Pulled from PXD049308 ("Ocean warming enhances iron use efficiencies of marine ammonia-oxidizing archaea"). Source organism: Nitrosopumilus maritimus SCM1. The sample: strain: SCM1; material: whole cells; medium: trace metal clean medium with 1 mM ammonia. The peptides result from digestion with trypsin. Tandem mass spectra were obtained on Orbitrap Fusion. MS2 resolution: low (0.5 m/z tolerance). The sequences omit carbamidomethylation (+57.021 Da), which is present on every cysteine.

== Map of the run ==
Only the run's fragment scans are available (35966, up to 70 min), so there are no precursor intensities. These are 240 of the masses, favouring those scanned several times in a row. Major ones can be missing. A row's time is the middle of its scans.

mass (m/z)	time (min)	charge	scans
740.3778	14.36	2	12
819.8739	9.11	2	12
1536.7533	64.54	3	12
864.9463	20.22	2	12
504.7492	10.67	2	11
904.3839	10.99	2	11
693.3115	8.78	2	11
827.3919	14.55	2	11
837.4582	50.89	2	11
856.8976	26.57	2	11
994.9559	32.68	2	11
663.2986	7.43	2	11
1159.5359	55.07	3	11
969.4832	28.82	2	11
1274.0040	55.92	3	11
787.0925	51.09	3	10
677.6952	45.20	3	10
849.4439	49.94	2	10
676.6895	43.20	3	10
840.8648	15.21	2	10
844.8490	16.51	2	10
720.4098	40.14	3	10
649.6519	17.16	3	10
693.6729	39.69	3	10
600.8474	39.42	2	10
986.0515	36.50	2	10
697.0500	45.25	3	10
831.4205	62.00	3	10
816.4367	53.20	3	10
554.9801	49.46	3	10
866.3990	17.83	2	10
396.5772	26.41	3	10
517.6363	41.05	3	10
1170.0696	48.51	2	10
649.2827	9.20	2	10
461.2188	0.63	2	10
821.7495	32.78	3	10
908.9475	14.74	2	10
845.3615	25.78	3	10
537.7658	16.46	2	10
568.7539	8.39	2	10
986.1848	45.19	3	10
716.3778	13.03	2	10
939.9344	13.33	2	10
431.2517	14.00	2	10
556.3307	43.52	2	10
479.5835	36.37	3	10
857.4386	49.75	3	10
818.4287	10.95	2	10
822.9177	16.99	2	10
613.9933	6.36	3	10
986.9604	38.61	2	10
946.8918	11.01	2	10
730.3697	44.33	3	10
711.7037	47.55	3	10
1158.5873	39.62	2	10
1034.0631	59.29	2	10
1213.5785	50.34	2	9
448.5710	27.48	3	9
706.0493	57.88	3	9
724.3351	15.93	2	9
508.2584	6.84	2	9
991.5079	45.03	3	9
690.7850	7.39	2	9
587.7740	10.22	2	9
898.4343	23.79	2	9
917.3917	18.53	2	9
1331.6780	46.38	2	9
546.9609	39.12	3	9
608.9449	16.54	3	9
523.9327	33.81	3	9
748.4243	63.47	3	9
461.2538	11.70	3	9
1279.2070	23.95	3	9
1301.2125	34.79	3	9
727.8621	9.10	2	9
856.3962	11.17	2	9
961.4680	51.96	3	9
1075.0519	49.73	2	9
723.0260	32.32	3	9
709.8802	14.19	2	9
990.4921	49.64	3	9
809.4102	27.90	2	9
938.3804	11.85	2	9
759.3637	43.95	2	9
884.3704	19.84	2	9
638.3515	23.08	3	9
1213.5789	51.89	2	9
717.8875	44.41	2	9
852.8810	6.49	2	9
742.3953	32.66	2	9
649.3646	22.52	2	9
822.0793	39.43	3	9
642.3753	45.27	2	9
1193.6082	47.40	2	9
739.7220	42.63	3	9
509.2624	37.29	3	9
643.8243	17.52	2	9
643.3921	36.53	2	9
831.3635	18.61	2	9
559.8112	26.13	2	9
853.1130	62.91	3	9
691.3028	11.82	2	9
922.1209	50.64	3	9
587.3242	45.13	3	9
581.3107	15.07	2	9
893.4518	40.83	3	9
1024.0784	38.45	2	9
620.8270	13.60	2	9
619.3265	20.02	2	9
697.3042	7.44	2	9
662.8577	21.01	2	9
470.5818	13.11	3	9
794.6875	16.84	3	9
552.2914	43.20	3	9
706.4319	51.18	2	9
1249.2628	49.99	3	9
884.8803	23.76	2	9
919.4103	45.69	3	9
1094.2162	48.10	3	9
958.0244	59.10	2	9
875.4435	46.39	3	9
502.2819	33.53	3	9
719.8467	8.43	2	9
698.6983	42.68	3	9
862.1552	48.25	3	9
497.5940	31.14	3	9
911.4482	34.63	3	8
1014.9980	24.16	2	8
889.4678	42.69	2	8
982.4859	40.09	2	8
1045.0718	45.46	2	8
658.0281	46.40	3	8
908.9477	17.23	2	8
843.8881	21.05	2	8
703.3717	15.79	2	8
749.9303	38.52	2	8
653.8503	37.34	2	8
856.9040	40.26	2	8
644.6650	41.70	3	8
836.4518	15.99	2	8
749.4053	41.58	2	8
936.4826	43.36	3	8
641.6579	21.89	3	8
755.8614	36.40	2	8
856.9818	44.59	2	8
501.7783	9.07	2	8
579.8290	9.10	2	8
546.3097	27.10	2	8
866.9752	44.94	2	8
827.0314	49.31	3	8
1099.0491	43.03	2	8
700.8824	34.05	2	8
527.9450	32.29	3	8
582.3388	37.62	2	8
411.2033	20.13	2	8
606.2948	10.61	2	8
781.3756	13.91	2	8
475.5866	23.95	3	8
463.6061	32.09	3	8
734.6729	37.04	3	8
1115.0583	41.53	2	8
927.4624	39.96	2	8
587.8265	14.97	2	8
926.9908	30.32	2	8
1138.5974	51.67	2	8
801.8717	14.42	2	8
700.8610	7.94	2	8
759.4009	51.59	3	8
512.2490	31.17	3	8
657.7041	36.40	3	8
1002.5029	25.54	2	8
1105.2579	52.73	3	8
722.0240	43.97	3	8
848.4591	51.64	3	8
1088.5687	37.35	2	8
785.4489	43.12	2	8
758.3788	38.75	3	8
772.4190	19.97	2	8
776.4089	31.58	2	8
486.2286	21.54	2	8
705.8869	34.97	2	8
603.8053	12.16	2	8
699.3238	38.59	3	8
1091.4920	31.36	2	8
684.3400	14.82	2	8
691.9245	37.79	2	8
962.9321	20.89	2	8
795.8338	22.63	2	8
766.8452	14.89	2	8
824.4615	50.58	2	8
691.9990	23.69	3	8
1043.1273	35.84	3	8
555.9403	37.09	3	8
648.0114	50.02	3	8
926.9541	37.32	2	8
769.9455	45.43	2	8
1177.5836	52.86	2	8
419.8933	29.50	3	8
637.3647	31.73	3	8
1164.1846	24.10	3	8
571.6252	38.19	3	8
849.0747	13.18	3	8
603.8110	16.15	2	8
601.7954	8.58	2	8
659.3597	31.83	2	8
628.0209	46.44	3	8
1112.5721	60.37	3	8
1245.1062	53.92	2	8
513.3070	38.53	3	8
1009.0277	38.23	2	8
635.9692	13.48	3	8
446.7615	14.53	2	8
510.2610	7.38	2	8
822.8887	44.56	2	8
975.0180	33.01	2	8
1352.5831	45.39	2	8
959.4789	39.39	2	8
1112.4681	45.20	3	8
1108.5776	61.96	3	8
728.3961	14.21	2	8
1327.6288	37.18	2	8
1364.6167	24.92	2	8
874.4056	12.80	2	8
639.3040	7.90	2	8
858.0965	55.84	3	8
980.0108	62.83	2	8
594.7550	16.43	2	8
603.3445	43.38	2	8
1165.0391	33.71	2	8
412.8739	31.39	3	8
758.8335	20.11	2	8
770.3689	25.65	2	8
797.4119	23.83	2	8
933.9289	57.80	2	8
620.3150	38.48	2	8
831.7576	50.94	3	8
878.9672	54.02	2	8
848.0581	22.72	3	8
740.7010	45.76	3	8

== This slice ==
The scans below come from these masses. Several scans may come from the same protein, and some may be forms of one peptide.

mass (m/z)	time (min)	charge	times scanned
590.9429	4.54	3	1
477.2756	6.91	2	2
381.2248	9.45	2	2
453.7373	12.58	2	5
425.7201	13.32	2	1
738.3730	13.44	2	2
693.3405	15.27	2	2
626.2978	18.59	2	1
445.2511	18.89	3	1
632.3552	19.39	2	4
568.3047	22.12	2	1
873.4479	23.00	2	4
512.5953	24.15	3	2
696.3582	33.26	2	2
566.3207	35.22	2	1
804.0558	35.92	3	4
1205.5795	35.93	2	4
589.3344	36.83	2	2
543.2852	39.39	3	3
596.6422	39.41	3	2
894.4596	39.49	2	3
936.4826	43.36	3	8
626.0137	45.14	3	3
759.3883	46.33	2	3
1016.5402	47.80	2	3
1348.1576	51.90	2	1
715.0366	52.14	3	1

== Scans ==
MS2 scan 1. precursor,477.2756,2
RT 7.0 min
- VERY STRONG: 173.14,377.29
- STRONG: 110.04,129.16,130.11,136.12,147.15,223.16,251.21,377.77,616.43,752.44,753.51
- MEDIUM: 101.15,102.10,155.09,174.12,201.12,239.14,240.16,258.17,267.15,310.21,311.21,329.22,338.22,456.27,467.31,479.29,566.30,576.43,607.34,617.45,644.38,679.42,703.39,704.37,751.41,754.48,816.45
Explained peaks: y1 +K at 147.15; y5 at 616.43; y6 +H at 753.51; y6 2+ at 377.29; b2 +SI at 201.12; b3 +H at 338.22; b4 +E at 467.31; b5 +V at 566.30; b6 +L at 679.42; y1-H2O at 129.16; y2-NH3 at 258.17; a2 at 173.14; a3 at 310.21; immonium H at 110.04; y5 isotope at 617.45; y6 isotope at 754.48
Ranking:
  SIHEVLQK (0.99)
Protein: Chemotaxis methyl-accepting receptor HlyB-like 4HB MCP domain-containing protein (Nmar_1414, A9A3P8)

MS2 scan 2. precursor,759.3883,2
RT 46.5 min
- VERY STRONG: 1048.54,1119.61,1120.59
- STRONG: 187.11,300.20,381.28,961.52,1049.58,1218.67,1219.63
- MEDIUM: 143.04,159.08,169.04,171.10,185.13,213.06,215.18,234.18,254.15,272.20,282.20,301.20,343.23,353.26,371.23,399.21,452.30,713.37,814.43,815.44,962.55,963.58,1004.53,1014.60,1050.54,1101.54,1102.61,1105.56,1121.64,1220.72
Explained peaks: y2 +SK at 234.18; y3 +F at 381.28; y6 +NFA at 713.37; y7 +T at 814.43; y8 +F at 961.52; y9 +S at 1048.54; y10 +A at 1119.61; y11 +V at 1218.67; b2 +EG at 187.11; b3 +I at 300.20; b4 +V at 399.21; y10-H2O at 1101.54; y10-NH3 at 1102.61; b2-H2O at 169.04; b3-H2O at 282.20; a2 at 159.08; a3 at 272.20; a4 at 371.23; y4 or b5-H2O at 452.30; y8 isotope at 962.55; y9 isotope at 1049.58; y10 isotope at 1120.59; y11 isotope at 1219.63
Ranking:
  EGIVASFTNFAFSK (0.99)
Protein: Formyl transferase domain protein (Nmar_0223, A9A2Z1)

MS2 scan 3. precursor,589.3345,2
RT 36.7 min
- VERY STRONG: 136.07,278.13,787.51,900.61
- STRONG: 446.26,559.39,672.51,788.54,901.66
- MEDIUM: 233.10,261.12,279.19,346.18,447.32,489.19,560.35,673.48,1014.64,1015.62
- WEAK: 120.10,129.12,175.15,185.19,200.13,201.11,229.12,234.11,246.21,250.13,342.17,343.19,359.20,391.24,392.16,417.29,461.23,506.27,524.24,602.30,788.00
Explained peaks: y1 +R at 175.15; y2 +A at 246.21; y3 +L at 359.20; y4 +S at 446.26; y5 +I at 559.39; y6 +L at 672.51; y7 +D at 787.51; y8 +I at 900.61; y9 +N at 1014.64; b2 +YN at 278.13; b3 +I at 391.24; b4 +D at 506.27; y2-NH3 at 229.12; y3-NH3 at 342.17; b2-NH3 at 261.12; b4-NH3 at 489.19; b5-NH3 at 602.30; a2 at 250.13; y4 isotope at 447.32; y5 isotope at 560.35; y6 isotope at 673.48; y8 isotope at 901.66; y9 isotope at 1015.62
Ranking:
  YNIDLISLAR (0.99)
Protein: Formyl transferase domain protein (Nmar_0223, A9A2Z1)

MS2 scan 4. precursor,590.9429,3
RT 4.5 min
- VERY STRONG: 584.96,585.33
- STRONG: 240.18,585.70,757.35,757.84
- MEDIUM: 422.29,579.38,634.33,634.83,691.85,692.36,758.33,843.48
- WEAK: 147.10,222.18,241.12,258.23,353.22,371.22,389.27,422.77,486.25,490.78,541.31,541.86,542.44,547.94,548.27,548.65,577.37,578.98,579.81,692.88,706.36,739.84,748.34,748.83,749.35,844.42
Explained peaks: y1 +K at 147.10; y5 at 577.37; y6 +E at 706.36; y7 +H at 843.48; y7 2+ at 422.29; y8 2+ +H at 490.78; y9 2+ +T at 541.31; y10 2+ +S at 584.96; y11 2+ +V at 634.33; y12 2+ +D at 691.85; y13 2+ +M at 757.35; y14 3+ +K at 548.27; b3 +EKM at 389.27; b2-H2O at 240.18; b3-H2O at 371.22; b4-H2O at 486.25; b13-H2O 2+ at 739.84; y7 isotope at 844.42
Ranking:
  EKMDVSTHHETNSQK (0.99)
Protein: Formyl transferase domain protein (Nmar_0223, A9A2Z1)

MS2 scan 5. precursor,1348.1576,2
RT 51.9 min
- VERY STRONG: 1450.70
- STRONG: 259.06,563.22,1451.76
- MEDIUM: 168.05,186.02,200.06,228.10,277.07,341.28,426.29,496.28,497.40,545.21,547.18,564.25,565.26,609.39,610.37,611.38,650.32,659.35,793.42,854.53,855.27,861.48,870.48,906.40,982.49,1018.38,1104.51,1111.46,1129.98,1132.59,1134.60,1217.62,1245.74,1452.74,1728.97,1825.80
Explained peaks: y6 at 650.32; y9 +NSM at 982.49; y10 +E at 1111.46; y13 +PEL at 1450.70; y16 +FDI at 1825.80; b3 +IIN at 341.28; b8 at 870.48; b10 +FD at 1132.59; b11 +I at 1245.74; b6-H2O at 610.37; b6-NH3 at 611.38; a4 at 426.29; a10 at 1104.51; a11 at 1217.62; y13 isotope at 1451.76
Ranking:
  IINLSSNQFDIPELENSMGDMISK (0.90)
Protein: tRNA (guanine(10)-N(2))-dimethyltransferase (Nmar_1775, A9A3X1)

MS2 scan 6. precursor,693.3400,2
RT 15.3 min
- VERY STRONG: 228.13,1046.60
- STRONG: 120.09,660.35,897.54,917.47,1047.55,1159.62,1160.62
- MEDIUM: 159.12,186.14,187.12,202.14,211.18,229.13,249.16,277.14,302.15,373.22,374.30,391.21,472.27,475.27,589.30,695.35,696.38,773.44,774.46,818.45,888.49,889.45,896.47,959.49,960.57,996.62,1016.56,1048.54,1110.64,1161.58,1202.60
Explained peaks: y5 at 475.27; y7 +GY at 695.35; y9 +NS at 896.47; b2 +FE at 277.14; b3 +N at 391.21; b3-H2O at 373.22; b4-H2O at 472.27; a2 at 249.16
Ranking:
  FENVNSGYTGGIK (0.90)
Protein: Uncharacterized protein (Nmar_1367, A9A2M4)

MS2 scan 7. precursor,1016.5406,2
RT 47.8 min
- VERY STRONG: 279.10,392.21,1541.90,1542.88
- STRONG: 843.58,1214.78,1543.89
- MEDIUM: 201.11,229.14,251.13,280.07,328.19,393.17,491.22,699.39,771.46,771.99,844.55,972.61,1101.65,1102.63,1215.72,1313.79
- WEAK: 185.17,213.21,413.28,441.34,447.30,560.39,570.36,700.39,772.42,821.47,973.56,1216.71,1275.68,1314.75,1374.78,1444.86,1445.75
Explained peaks: y5 at 447.30; y9 at 843.58; y10 +E at 972.61; y11 +E at 1101.65; y12 +I at 1214.78; y13 +V at 1313.79; y14 +M at 1444.86; y15 +P at 1541.90; y15 2+ at 771.46; b2 +DY at 279.10; b3 +L at 392.21; b4 +V at 491.22; y9-H2O 2+ at 413.28; b5-H2O at 570.36; a2 at 251.13; b3 isotope at 393.17; y9 isotope at 844.55; y10 isotope at 973.56; y11 isotope at 1102.63; y12 isotope at 1215.72; y13 isotope at 1314.75; y15 isotope at 1542.88
Ranking:
  DYLVPMVIEEPSVIAAASK (0.99)
Protein: 3-hydroxy-3-methylglutaryl coenzyme A reductase (Nmar_1560, A9A5X8)

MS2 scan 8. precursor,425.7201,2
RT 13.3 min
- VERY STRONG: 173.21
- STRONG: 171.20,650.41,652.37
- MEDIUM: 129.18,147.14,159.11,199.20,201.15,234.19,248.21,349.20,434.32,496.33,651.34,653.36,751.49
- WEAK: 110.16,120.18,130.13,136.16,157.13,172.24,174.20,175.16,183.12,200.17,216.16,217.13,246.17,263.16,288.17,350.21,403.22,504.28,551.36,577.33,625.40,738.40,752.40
Explained peaks: y1 +K at 147.14; y2 +T at 248.21; y3 +W at 434.32; y5 +SE at 650.41; b2 +SL at 201.15; b3 +S at 288.17; y1-H2O at 129.18; b2-H2O at 183.12; a2 at 173.21; immonium W at 159.11; y5 isotope at 651.34
Ranking:
  SLSEWTK (0.99)
Protein: 3-hydroxy-3-methylglutaryl coenzyme A reductase (Nmar_1560, A9A5X8)

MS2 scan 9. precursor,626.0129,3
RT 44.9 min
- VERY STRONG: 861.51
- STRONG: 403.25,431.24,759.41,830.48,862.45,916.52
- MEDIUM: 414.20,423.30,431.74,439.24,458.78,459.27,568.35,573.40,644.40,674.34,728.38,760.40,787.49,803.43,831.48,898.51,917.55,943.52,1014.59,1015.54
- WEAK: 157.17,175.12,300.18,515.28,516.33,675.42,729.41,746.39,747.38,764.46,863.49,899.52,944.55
Explained peaks: y3 +EFK at 423.30; y6 +NNI at 764.46; y7 +P at 861.51; y7 2+ at 431.24; b6 at 674.34; b7 +I at 787.49; b8 +E at 916.52; b8 2+ at 458.78; b9 +V at 1015.54; y6-H2O at 746.39; y8-NH3 at 943.52; b8-H2O at 898.51; b6 isotope at 675.42; y7 isotope at 862.45; b8 isotope at 917.55; y8-NH3 isotope at 944.55
Ranking:
  IKDFLGIEVPNNIEFK (0.90)
Protein: Uncharacterized protein (Nmar_1367, A9A2M4)

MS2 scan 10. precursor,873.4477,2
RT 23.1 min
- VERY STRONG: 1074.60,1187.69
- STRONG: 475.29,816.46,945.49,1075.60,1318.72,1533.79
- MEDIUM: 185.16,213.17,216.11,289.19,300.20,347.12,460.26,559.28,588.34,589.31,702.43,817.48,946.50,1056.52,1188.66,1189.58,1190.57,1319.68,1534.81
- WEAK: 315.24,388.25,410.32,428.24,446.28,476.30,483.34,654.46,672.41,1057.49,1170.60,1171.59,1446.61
Explained peaks: y2 +NR at 289.19; y3 +V at 388.25; y4 +S at 475.29; y5 +I at 588.34; y6 +N at 702.43; y7 +N at 816.46; y8 +E at 945.49; y9 +E at 1074.60; y10 +I at 1187.69; y11 +M at 1318.72; y12 +Q at 1446.61; y13 +S at 1533.79; b2 +IV at 213.17; b3 +S at 300.20; b4 +Q at 428.24; b5 +M at 559.28; b6 +I at 672.41; y9-H2O at 1056.52; y10-NH3 at 1170.60; b4-H2O at 410.32; b6-H2O at 654.46; a2 at 185.16; y4 isotope at 476.30; y7 isotope at 817.48; y8 isotope at 946.50; y9 isotope at 1075.60; y10 isotope at 1188.66; y11 isotope at 1319.68; y13 isotope at 1534.81
Ranking:
  IVSQMIEENNISVNR (0.99)
Protein: 3-hydroxy-3-methylglutaryl coenzyme A reductase (Nmar_1560, A9A5X8)

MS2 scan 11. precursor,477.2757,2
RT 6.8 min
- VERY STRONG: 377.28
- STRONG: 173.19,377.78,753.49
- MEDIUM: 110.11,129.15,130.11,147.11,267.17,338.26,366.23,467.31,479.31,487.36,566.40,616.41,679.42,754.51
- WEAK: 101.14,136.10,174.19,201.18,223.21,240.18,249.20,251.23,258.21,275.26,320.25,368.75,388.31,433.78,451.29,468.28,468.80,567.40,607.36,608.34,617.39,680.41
The same precursor as scan 1 and at about the same time. Shared peaks include that scan's b3, b4, b5, b6, y1, y5, y6 and y6 2+.
Explained peaks: y1 +K at 147.11; y2 +Q at 275.26; y3 +L at 388.31; y4 +V at 487.36; y5 +E at 616.41; y6 +H at 753.49; y6 2+ at 377.28; y7 2+ +I at 433.78; b2 +SI at 201.18; b3 +H at 338.26; b4 +E at 467.31; b5 +V at 566.40; b6 +L at 679.42; y1-H2O at 129.15; y2-NH3 at 258.21; b3-H2O at 320.25; a2 at 173.19; immonium H at 110.11; b5 isotope at 567.40; y5 isotope at 617.39; b6 isotope at 680.41; y6 isotope at 754.51
Ranking:
  SIHEVLQK (0.99)
Protein: Chemotaxis methyl-accepting receptor HlyB-like 4HB MCP domain-containing protein (Nmar_1414, A9A3P8)

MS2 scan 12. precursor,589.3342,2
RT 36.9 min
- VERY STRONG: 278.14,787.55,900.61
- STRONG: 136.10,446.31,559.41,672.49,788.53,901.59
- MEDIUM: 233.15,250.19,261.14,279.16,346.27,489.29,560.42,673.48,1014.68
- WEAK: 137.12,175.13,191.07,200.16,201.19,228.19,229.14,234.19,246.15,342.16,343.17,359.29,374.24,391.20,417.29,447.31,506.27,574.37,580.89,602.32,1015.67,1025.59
The same precursor as scan 3 and at about the same time. The peaks in common include scan 3's y2, y3, y4, y5, y6, y7, y8 and y9.
Explained peaks: y1 +R at 175.13; y2 +A at 246.15; y3 +L at 359.29; y4 +S at 446.31; y5 +I at 559.41; y6 +L at 672.49; y7 +D at 787.55; y8 +I at 900.61; y9 +N at 1014.68; b2 +YN at 278.14; b3 +I at 391.20; b4 +D at 506.27; y2-H2O at 228.19; y2-NH3 at 229.14; y3-NH3 at 342.16; b2-NH3 at 261.14; b3-NH3 at 374.24; b4-NH3 at 489.29; b5-NH3 at 602.32; a2 at 250.19; y4 isotope at 447.31; y5 isotope at 560.42; y6 isotope at 673.48; y7 isotope at 788.53; y8 isotope at 901.59; y9 isotope at 1015.67
Ranking:
  YNIDLISLAR (0.99)
Protein: Formyl transferase domain protein (Nmar_0223, A9A2Z1)

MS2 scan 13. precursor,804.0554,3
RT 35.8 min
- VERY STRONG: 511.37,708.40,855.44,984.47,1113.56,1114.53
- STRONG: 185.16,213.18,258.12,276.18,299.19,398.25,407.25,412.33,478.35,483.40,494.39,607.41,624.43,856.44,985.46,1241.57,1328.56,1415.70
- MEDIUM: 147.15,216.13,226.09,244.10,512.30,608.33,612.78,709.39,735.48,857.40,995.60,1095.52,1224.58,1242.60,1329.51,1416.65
Explained peaks: y1 +K at 147.15; y2 +E at 276.18; y3 +M at 407.25; y4 +A at 478.35; y5 +E at 607.41; y6 +T at 708.40; y7 +F at 855.44; y8 +E at 984.47; y9 +E at 1113.56; y10 +Q at 1241.57; y11 +S at 1328.56; y12 +S at 1415.70; b2 +VL at 213.18; b4 +AN at 398.25; b5 +L at 511.37; b6 +I at 624.43; b9 +QNE at 995.60; y9-H2O at 1095.52; y10-NH3 at 1224.58; b5-NH3 at 494.39; b7-NH3 at 735.48; a2 at 185.16; a5 at 483.40; b5 isotope at 512.30; y5 isotope at 608.33; y6 isotope at 709.39; y7 isotope at 856.44; y8 isotope at 985.46; y9 isotope at 1114.53; y10 isotope at 1242.60; y11 isotope at 1329.51; y12 isotope at 1416.65
Ranking:
  VLANLIQNESSQEEFTEAMEK (0.99)
Protein: Chemotaxis methyl-accepting receptor HlyB-like 4HB MCP domain-containing protein (Nmar_1414, A9A3P8)

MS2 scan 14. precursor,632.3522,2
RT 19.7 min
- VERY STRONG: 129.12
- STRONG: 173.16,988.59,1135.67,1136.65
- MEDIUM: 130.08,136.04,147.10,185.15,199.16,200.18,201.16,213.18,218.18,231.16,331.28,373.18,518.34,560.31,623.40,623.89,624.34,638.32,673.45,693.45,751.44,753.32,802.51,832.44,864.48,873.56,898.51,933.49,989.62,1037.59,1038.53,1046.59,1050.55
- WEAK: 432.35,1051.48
Explained peaks: y1 +K at 147.10; y2 +A at 218.18; y3 +L at 331.28; y4 +T at 432.35; y5 +Q at 560.31; y6 +I at 673.45; y7 +E at 802.51; y8 +A at 873.56; y9 +D at 988.59; y10 +F at 1135.67; b7 at 832.44; b8 +T at 933.49; b9 +L at 1046.59; y1-H2O at 129.12; b3-H2O at 373.18; parent-H2O 2+ at 623.40; y9 isotope at 989.62
Ranking:
  KFDAEIQTLAK (0.99)
Protein: Formyl transferase domain protein (Nmar_0223, A9A2Z1)

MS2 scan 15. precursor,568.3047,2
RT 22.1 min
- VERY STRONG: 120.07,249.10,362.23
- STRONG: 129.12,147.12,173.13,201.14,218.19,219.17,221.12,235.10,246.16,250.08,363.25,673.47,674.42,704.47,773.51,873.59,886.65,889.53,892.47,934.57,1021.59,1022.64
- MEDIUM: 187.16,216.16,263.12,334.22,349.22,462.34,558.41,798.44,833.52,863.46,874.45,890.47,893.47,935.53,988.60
Against scan 14, the neutral mass is about 128.10 Da lighter. The peaks in common include scan 14's y1, y2, y6, y8 and y9. Moved by the same mass: that scan's b7 to 704.47 (b6 here).
Explained peaks: y1 +K at 147.12; y2 +A at 218.19; y6 at 673.47; y8 +AE at 873.59; y9 +D at 988.60; b2 +FD at 263.12; b3 +A at 334.22; b6 +EIQ at 704.47; y1-H2O at 129.12; b5-H2O at 558.41; a2 at 235.10; y8 isotope at 874.45
Ranking:
  FDAEIQTLAK (0.99)
Protein: Formyl transferase domain protein (Nmar_0223, A9A2Z1)

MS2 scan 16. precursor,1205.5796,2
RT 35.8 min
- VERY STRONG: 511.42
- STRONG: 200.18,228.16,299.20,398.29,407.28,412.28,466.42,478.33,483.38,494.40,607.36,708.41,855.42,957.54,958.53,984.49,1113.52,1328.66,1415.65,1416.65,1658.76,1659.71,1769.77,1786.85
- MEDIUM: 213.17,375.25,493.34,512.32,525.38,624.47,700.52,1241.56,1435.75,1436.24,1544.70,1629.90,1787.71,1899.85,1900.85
Same neutral mass as scan 13, at another charge and at about the same time. Shared peaks include that scan's y5, y6, y7, y8, y9, y10, y11 and y12.
Explained peaks: y3 +MEK at 407.28; y4 +A at 478.33; y5 +E at 607.36; y6 +T at 708.41; y7 +F at 855.42; y8 +E at 984.49; y9 +E at 1113.52; y10 +Q at 1241.56; y11 +S at 1328.66; y12 +S at 1415.65; y13 +E at 1544.70; y14 +N at 1658.76; y15 +Q at 1786.85; y16 +I at 1899.85; b2 +VL at 213.17; b4 +AN at 398.29; b5 +L at 511.42; b6 +I at 624.47; y15-NH3 at 1769.77; b5-H2O at 493.34; b5-NH3 at 494.40; a5 at 483.38; b5 isotope at 512.32; y12 isotope at 1416.65; y14 isotope at 1659.71; y15 isotope at 1787.71; y16 isotope at 1900.85
Ranking:
  VLANLIQNESSQEEFTEAMEK (0.99)
Protein: Chemotaxis methyl-accepting receptor HlyB-like 4HB MCP domain-containing protein (Nmar_1414, A9A3P8)

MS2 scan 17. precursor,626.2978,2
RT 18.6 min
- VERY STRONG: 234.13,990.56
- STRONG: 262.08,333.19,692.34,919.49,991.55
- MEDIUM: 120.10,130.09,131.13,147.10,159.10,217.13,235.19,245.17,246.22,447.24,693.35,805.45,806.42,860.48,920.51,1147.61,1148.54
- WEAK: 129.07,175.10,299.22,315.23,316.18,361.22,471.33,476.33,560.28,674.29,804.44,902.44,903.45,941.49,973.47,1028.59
Explained peaks: y1 +K at 147.10; y2 +V at 246.22; y3 +D at 361.22; y4 +D at 476.33; y6 +SE at 692.34; y7 +L at 805.45; y8 +N at 919.49; y9 +A at 990.56; b2 +NF at 262.08; b3 +A at 333.19; b4 +N at 447.24; b5 +L at 560.28; y1-H2O at 129.07; y1-NH3 at 130.09; y6-H2O at 674.29; y8-NH3 at 902.44; y9-NH3 at 973.47; b2-NH3 at 245.17; b3-H2O at 315.23; b3-NH3 at 316.18; a2 at 234.13; immonium F at 120.10; y6 isotope at 693.35; y7 isotope at 806.42; y8 isotope at 920.51; y9 isotope at 991.55
Ranking:
  NFANLSEDDVK (0.99)
Protein: 3-hydroxy-3-methylglutaryl coenzyme A reductase (Nmar_1560, A9A5X8)

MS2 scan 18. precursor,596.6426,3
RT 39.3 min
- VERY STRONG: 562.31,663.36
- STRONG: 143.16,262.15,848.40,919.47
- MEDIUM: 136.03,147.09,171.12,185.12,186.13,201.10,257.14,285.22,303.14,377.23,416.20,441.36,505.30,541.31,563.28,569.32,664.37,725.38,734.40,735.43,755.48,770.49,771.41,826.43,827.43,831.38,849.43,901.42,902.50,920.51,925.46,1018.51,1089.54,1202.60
Explained peaks: y2 +SR at 262.15; y3 +D at 377.23; y4 +Q at 505.30; y5 +G at 562.31; y6 +T at 663.36; y7 +A at 734.40; y8 +N at 848.40; y9 +A at 919.47; y10 +V at 1018.51; y11 +A at 1089.54; y12 +I at 1202.60; b2 +GI at 171.12; b4 +MN at 416.20; b8 at 770.49; y8-NH3 at 831.38; y9-H2O at 901.42; b6-NH3 at 569.32; a2 at 143.16; y6 isotope at 664.37; y8 isotope at 849.43; y9 isotope at 920.51
Ranking:
  GIMNGIIAVANATGQDSR (0.98)
Protein: 3-hydroxy-3-methylglutaryl coenzyme A reductase (Nmar_1560, A9A5X8)

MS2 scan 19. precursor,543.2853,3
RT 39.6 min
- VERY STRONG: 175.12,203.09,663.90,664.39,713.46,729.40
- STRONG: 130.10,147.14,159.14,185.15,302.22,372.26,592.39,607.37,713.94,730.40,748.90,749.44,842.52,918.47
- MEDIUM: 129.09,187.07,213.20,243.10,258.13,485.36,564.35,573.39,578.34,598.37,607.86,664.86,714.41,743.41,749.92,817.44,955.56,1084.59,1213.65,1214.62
Explained peaks: y1 +K at 147.14; y5 at 592.39; y6 +H at 729.40; y7 +I at 842.52; y8 +L at 955.56; y9 +E at 1084.59; y10 +E at 1213.65; y10 2+ at 607.37; y11 2+ +L at 663.90; y12 2+ +V at 713.46; y13 2+ +A at 748.90; b2 +MA at 203.09; b3 +V at 302.22; y1-H2O at 129.09; y2-H2O at 258.13; y10-H2O 2+ at 598.37; b2-H2O at 185.15; a2 at 175.12; y6 isotope at 730.40; y10 isotope at 1214.62
Ranking:
  MAVLEELIHSTQEK (0.99)
Protein: Uncharacterized protein (Nmar_1367, A9A2M4)

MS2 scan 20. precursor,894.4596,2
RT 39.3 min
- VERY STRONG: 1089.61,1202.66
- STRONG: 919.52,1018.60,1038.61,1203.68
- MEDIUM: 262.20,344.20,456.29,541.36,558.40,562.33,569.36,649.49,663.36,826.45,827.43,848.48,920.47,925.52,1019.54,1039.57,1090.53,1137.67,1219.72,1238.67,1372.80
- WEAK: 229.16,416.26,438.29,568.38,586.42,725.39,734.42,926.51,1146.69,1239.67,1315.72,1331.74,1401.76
Same neutral mass as scan 18, at another charge and at about the same time. Shared peaks include scan 18's y5, y6, y7, y8, y9, y10, y11 and y12.
Explained peaks: y2 +SR at 262.20; y5 +GQD at 562.33; y6 +T at 663.36; y7 +A at 734.42; y8 +N at 848.48; y9 +A at 919.52; y10 +V at 1018.60; y11 +A at 1089.61; y12 +I at 1202.66; y13 +I at 1315.72; y14 +G at 1372.80; b4 at 416.26; b6 +GI at 586.42; y13-H2O 2+ at 649.49; b5-NH3 at 456.29; b6-H2O at 568.38; b6-NH3 at 569.36; a6 at 558.40; y9 isotope at 920.47; y10 isotope at 1019.54; y11 isotope at 1090.53; y12 isotope at 1203.68
Ranking:
  GIMNGIIAVANATGQDSR (0.99)
Protein: 3-hydroxy-3-methylglutaryl coenzyme A reductase (Nmar_1560, A9A5X8)

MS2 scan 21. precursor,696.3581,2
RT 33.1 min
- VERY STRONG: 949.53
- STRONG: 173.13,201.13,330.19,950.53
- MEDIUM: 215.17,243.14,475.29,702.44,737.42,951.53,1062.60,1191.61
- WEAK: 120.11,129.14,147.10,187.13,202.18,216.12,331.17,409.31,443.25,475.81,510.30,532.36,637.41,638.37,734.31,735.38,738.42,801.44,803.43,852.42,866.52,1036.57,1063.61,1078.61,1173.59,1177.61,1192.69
Explained peaks: y1 +K at 147.10; y3 +FD at 409.31; y4 +T at 510.30; y7 +GGI at 737.42; y8 +D at 852.42; y9 +P at 949.53; y9 2+ at 475.29; y10 +L at 1062.60; y11 +E at 1191.61; b2 +SL at 201.13; b3 +E at 330.19; b4 +L at 443.25; y1-H2O at 129.14; y11-H2O at 1173.59; b6-H2O at 637.41; a2 at 173.13; immonium F at 120.11; y7 isotope at 738.42; y9 isotope at 950.53; y10 isotope at 1063.61; y11 isotope at 1192.69
Ranking:
  SLELPDGGITFDK (0.99)
Protein: 3-hydroxy-3-methylglutaryl coenzyme A reductase (Nmar_1560, A9A5X8)

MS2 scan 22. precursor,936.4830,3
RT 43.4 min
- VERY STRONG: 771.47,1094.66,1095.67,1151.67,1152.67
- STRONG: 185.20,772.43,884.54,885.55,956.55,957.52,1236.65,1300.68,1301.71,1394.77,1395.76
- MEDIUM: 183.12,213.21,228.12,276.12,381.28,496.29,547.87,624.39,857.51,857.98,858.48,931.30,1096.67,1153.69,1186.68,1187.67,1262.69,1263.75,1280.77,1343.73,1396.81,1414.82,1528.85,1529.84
Explained peaks: y3 +SFK at 381.28; y4 +D at 496.29; y5 +Q at 624.39; y6 +F at 771.47; y7 +I at 884.54; y9 +PI at 1094.66; y9 2+ at 547.87; y10 +G at 1151.67; y12 +DQ at 1394.77; b2 +IV at 213.21; b9 at 956.55; b11 +TE at 1186.68; b12 +N at 1300.68; b14 +LD at 1528.85; y11-NH3 at 1262.69; b13-H2O at 1395.76; a2 at 185.20; b8 or b16 2+ at 857.51; y6 isotope at 772.43; b9 isotope at 957.52; y9 isotope at 1095.67; y11-NH3 isotope at 1263.75; b12 isotope at 1301.71; b13-H2O isotope at 1396.81; b14 isotope at 1529.84
Ranking:
  IVGVTSHYVTENLDQGPIIFQDSFK (0.99)
Protein: Formyl transferase domain protein (Nmar_0223, A9A2Z1)

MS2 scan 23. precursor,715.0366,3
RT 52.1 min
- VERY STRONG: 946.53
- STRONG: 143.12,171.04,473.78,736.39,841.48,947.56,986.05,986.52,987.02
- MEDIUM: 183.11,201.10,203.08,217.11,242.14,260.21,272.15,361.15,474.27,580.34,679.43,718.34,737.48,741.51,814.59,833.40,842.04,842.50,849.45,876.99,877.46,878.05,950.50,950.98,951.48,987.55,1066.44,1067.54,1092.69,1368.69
Explained peaks: y5 at 580.34; y6 +V at 679.43; y7 +G at 736.39; y8 +L at 849.45; y9 +P at 946.53; y9 2+ at 473.78; b4 at 474.27; b8-NH3 at 833.40; b10-H2O at 1066.44; a2 at 203.08; y7 isotope at 737.48; y9 isotope at 947.56
Ranking:
  MVENAFGTFSLPLGVATNFK (0.90)
Protein: 3-hydroxy-3-methylglutaryl coenzyme A reductase (Nmar_1560, A9A5X8)

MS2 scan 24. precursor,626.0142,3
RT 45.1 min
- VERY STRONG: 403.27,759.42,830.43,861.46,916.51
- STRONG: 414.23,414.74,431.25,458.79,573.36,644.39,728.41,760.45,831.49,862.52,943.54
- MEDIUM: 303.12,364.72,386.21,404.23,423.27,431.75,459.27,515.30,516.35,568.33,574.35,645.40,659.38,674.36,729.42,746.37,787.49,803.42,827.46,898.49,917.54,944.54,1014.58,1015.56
The same precursor as scan 9 and at about the same time. Shared peaks include scan 9's b6, b7, b8, b8 2+, y3, y7 and y7 2+.
Explained peaks: y3 +EFK at 423.27; y7 at 861.46; y7 2+ at 431.25; b6 at 674.36; b7 +I at 787.49; b8 +E at 916.51; b8 2+ at 458.79; y6-H2O at 746.37; b8-H2O at 898.49; y7 isotope at 862.52; b8 isotope at 917.54
Ranking:
  IKDFLGIEVPNNIEFK (0.90)
Protein: Uncharacterized protein (Nmar_1367, A9A2M4)

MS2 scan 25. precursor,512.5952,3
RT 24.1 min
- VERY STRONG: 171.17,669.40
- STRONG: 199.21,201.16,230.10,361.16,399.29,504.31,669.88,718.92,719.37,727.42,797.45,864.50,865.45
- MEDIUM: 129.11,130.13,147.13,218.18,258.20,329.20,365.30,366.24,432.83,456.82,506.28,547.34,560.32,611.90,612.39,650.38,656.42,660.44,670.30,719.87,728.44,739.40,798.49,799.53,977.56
Explained peaks: y1 +K at 147.13; y2 +A at 218.18; y3 +F at 365.30; y5 +YQ at 656.42; y6 +A at 727.42; y7 +H at 864.50; y7 2+ at 432.83; y8 +I at 977.56; y10 2+ +NM at 611.90; y11 2+ +D at 669.40; y12 2+ +V at 718.92; b2 +VV at 199.21; y1-H2O at 129.11; y2-NH3 at 201.16; a2 at 171.17; y6 isotope at 728.44; y7 isotope at 865.45
Ranking:
  VVDNMIHAYQFAK (0.99)
Protein: 3-hydroxy-3-methylglutaryl coenzyme A reductase (Nmar_1560, A9A5X8)

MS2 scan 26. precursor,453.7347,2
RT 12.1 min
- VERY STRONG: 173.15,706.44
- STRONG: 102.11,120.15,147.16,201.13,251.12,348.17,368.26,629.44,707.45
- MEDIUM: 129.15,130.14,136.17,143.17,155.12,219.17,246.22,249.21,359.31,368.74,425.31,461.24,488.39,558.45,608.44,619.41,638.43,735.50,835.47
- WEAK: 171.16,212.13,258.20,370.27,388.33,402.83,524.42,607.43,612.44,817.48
Explained peaks: y1 +K at 147.16; y2 +V at 246.22; y3 +L at 359.31; y4 +E at 488.39; y5 +M at 619.41; y6 +S at 706.44; y7 +E at 835.47; b2 +AE at 201.13; y1-H2O at 129.15; y1-NH3 at 130.14; y7-H2O at 817.48; a2 at 173.15; y6 isotope at 707.45
Ranking:
  AESMELVK (0.99)
Protein: Chemotaxis methyl-accepting receptor HlyB-like 4HB MCP domain-containing protein (Nmar_1414, A9A3P8)

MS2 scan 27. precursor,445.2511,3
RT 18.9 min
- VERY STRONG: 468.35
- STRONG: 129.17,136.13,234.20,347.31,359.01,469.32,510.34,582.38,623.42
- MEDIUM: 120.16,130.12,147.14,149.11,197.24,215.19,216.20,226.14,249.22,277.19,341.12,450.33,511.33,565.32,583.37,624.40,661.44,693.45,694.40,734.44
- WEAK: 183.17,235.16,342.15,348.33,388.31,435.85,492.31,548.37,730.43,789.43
Explained peaks: y1 +K at 147.14; y2 +S at 234.20; y3 +L at 347.31; y4 +Y at 510.34; y5 +L at 623.42; y1-H2O at 129.17; y2-H2O at 216.20; y4-H2O at 492.31; y6-NH3 at 734.44; b4-H2O at 468.35; b5-H2O at 565.32; b6-H2O at 693.45; a2 at 215.19; immonium Y at 136.13; b4-H2O isotope at 469.32; y4 isotope at 511.33; y5 isotope at 624.40; b6-H2O isotope at 694.40
Ranking:
  ELKDPQLYLSK (0.99)
Protein: Uncharacterized protein (Nmar_1367, A9A2M4)

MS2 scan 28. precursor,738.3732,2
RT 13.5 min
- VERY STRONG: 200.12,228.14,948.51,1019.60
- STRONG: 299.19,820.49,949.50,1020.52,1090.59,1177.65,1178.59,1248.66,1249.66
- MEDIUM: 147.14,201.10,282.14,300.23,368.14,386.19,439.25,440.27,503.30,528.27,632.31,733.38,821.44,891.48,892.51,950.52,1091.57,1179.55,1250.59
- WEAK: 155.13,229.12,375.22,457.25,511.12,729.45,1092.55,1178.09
Explained peaks: y1 +K at 147.14; y3 +ID at 375.22; y4 +Q at 503.30; y5 +E at 632.31; y6 +T at 733.38; y7 +S at 820.49; y8 +A at 891.48; y9 +G at 948.51; y10 +A at 1019.60; y11 +A at 1090.59; y12 +S at 1177.65; y13 +A at 1248.66; b2 +NL at 228.14; b3 +A at 299.19; b4 +S at 386.19; b5 +A at 457.25; b6 +A at 528.27; b3-NH3 at 282.14; b4-H2O at 368.14; b5-H2O at 439.25; a2 at 200.12; parent-H2O 2+ at 729.45; y7 isotope at 821.44; y8 isotope at 892.51; y9 isotope at 949.50; y10 isotope at 1020.52; y11 isotope at 1091.57
Ranking:
  NLASAAGASTEQIDK (0.99)
Protein: 3-hydroxy-3-methylglutaryl coenzyme A reductase (Nmar_1560, A9A5X8)

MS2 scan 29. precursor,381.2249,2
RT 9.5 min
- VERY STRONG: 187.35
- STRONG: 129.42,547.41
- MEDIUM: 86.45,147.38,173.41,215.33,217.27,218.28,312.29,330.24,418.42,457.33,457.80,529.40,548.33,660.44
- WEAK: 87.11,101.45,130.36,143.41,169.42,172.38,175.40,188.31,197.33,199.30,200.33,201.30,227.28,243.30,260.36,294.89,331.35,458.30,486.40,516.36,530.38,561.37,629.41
Explained peaks: y2 +AK at 218.28; y3 +L at 331.35; y4 +S at 418.42; y5 +E at 547.41; y6 +L at 660.44; b2 +TL at 215.33; y5-H2O at 529.40; b2-H2O at 197.33; a2 at 187.35; y5 isotope at 548.33
Ranking:
  TLESLAK (0.95)
  TLESIAK (0.05)
Protein: Formyl transferase domain protein (Nmar_0223, A9A2Z1)

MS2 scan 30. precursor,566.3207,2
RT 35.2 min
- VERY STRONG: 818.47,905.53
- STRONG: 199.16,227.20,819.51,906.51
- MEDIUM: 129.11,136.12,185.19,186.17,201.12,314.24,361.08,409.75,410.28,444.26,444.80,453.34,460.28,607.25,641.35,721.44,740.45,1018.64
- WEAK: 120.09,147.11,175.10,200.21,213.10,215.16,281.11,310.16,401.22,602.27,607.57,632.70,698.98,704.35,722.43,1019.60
Explained peaks: y1 +R at 175.10; y3 +VW at 460.28; y4 +F at 607.25; y5 +N at 721.44; y6 +P at 818.47; y6 2+ at 409.75; y7 +S at 905.53; y7 2+ at 453.34; y8 +L at 1018.64; b2 +IL at 227.20; b3 +S at 314.24; y5-NH3 at 704.35; y7-H2O 2+ at 444.26; a2 at 199.16; y5 2+ or y2 at 361.08; immonium F at 120.09; y6 isotope at 819.51; y7 isotope at 906.51; y8 isotope at 1019.60
Ranking:
  ILSPNFVWR (0.99)
Protein: Formyl transferase domain protein (Nmar_0223, A9A2Z1)

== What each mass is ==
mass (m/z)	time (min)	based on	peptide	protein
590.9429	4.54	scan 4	EKMDVSTHHETNSQK	Formyl transferase domain protein (A9A2Z1)
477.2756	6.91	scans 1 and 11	SIHEVLQK	Chemotaxis methyl-accepting receptor HlyB-like 4HB MCP domain-containing protein (A9A3P8)
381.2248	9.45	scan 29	TLESLAK	Formyl transferase domain protein (A9A2Z1)
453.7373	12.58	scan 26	AESMELVK	Chemotaxis methyl-accepting receptor HlyB-like 4HB MCP domain-containing protein (A9A3P8)
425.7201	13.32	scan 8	SLSEWTK	3-hydroxy-3-methylglutaryl coenzyme A reductase (A9A5X8)
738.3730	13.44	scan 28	NLASAAGASTEQIDK	3-hydroxy-3-methylglutaryl coenzyme A reductase (A9A5X8)
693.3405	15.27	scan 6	FENVNSGYTGGIK	Uncharacterized protein (A9A2M4)
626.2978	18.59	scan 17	NFANLSEDDVK	3-hydroxy-3-methylglutaryl coenzyme A reductase (A9A5X8)
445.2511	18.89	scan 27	ELKDPQLYLSK	Uncharacterized protein (A9A2M4)
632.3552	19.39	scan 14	KFDAEIQTLAK	Formyl transferase domain protein (A9A2Z1)
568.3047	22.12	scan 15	FDAEIQTLAK	Formyl transferase domain protein (A9A2Z1)
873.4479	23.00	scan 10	IVSQMIEENNISVNR	3-hydroxy-3-methylglutaryl coenzyme A reductase (A9A5X8)
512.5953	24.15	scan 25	VVDNMIHAYQFAK	3-hydroxy-3-methylglutaryl coenzyme A reductase (A9A5X8)
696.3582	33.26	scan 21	SLELPDGGITFDK	3-hydroxy-3-methylglutaryl coenzyme A reductase (A9A5X8)
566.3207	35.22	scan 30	ILSPNFVWR	Formyl transferase domain protein (A9A2Z1)
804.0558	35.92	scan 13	VLANLIQNESSQEEFTEAMEK	Chemotaxis methyl-accepting receptor HlyB-like 4HB MCP domain-containing protein (A9A3P8)
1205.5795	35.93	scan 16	VLANLIQNESSQEEFTEAMEK	Chemotaxis methyl-accepting receptor HlyB-like 4HB MCP domain-containing protein (A9A3P8)
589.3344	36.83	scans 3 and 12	YNIDLISLAR	Formyl transferase domain protein (A9A2Z1)
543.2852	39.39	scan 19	MAVLEELIHSTQEK	Uncharacterized protein (A9A2M4)
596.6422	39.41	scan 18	GIMNGIIAVANATGQDSR	3-hydroxy-3-methylglutaryl coenzyme A reductase (A9A5X8)
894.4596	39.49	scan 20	GIMNGIIAVANATGQDSR	3-hydroxy-3-methylglutaryl coenzyme A reductase (A9A5X8)
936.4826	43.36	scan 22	IVGVTSHYVTENLDQGPIIFQDSFK	Formyl transferase domain protein (A9A2Z1)
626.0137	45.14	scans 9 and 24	IKDFLGIEVPNNIEFK	Uncharacterized protein (A9A2M4)
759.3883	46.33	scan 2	EGIVASFTNFAFSK	Formyl transferase domain protein (A9A2Z1)
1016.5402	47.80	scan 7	DYLVPMVIEEPSVIAAASK	3-hydroxy-3-methylglutaryl coenzyme A reductase (A9A5X8)
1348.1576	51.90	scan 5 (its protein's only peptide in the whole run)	IINLSSNQFDIPELENSMGDMISK	tRNA (guanine(10)-N(2))-dimethyltransferase (A9A3X1) (rests on one peptide)
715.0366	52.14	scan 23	MVENAFGTFSLPLGVATNFK	3-hydroxy-3-methylglutaryl coenzyme A reductase (A9A5X8)

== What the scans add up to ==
- Scans 1, 11, 13, 16 and 26: 3 peptides of Chemotaxis methyl-accepting receptor HlyB-like 4HB MCP domain-containing protein (Nmar_1414, A9A3P8). These scans cover residues 49-56, 125-145 and 151-158 of its 165 residues.
- Scans 2, 3, 4, 12, 14, 15, 22, 29 and 30: 8 peptides of Formyl transferase domain protein (Nmar_0223, A9A2Z1). These scans cover residues 25-38, 70-80, 82-96, 132-138, 166-175, 179-187 and 219-243 of its 289 residues.
- Scans 6, 9, 19, 24 and 27: 4 peptides of Uncharacterized protein (Nmar_1367, A9A2M4). These scans cover residues 60-75, 178-204 and 385-395 of its 398 residues.
- Scans 7, 8, 10, 17, 18, 20, 21, 23, 25 and 28: 9 peptides of 3-hydroxy-3-methylglutaryl coenzyme A reductase (Nmar_1560, A9A5X8). These scans cover residues 23-46, 50-69, 74-92, 237-249, 261-278, 296-302 and 381-410 of its 418 residues.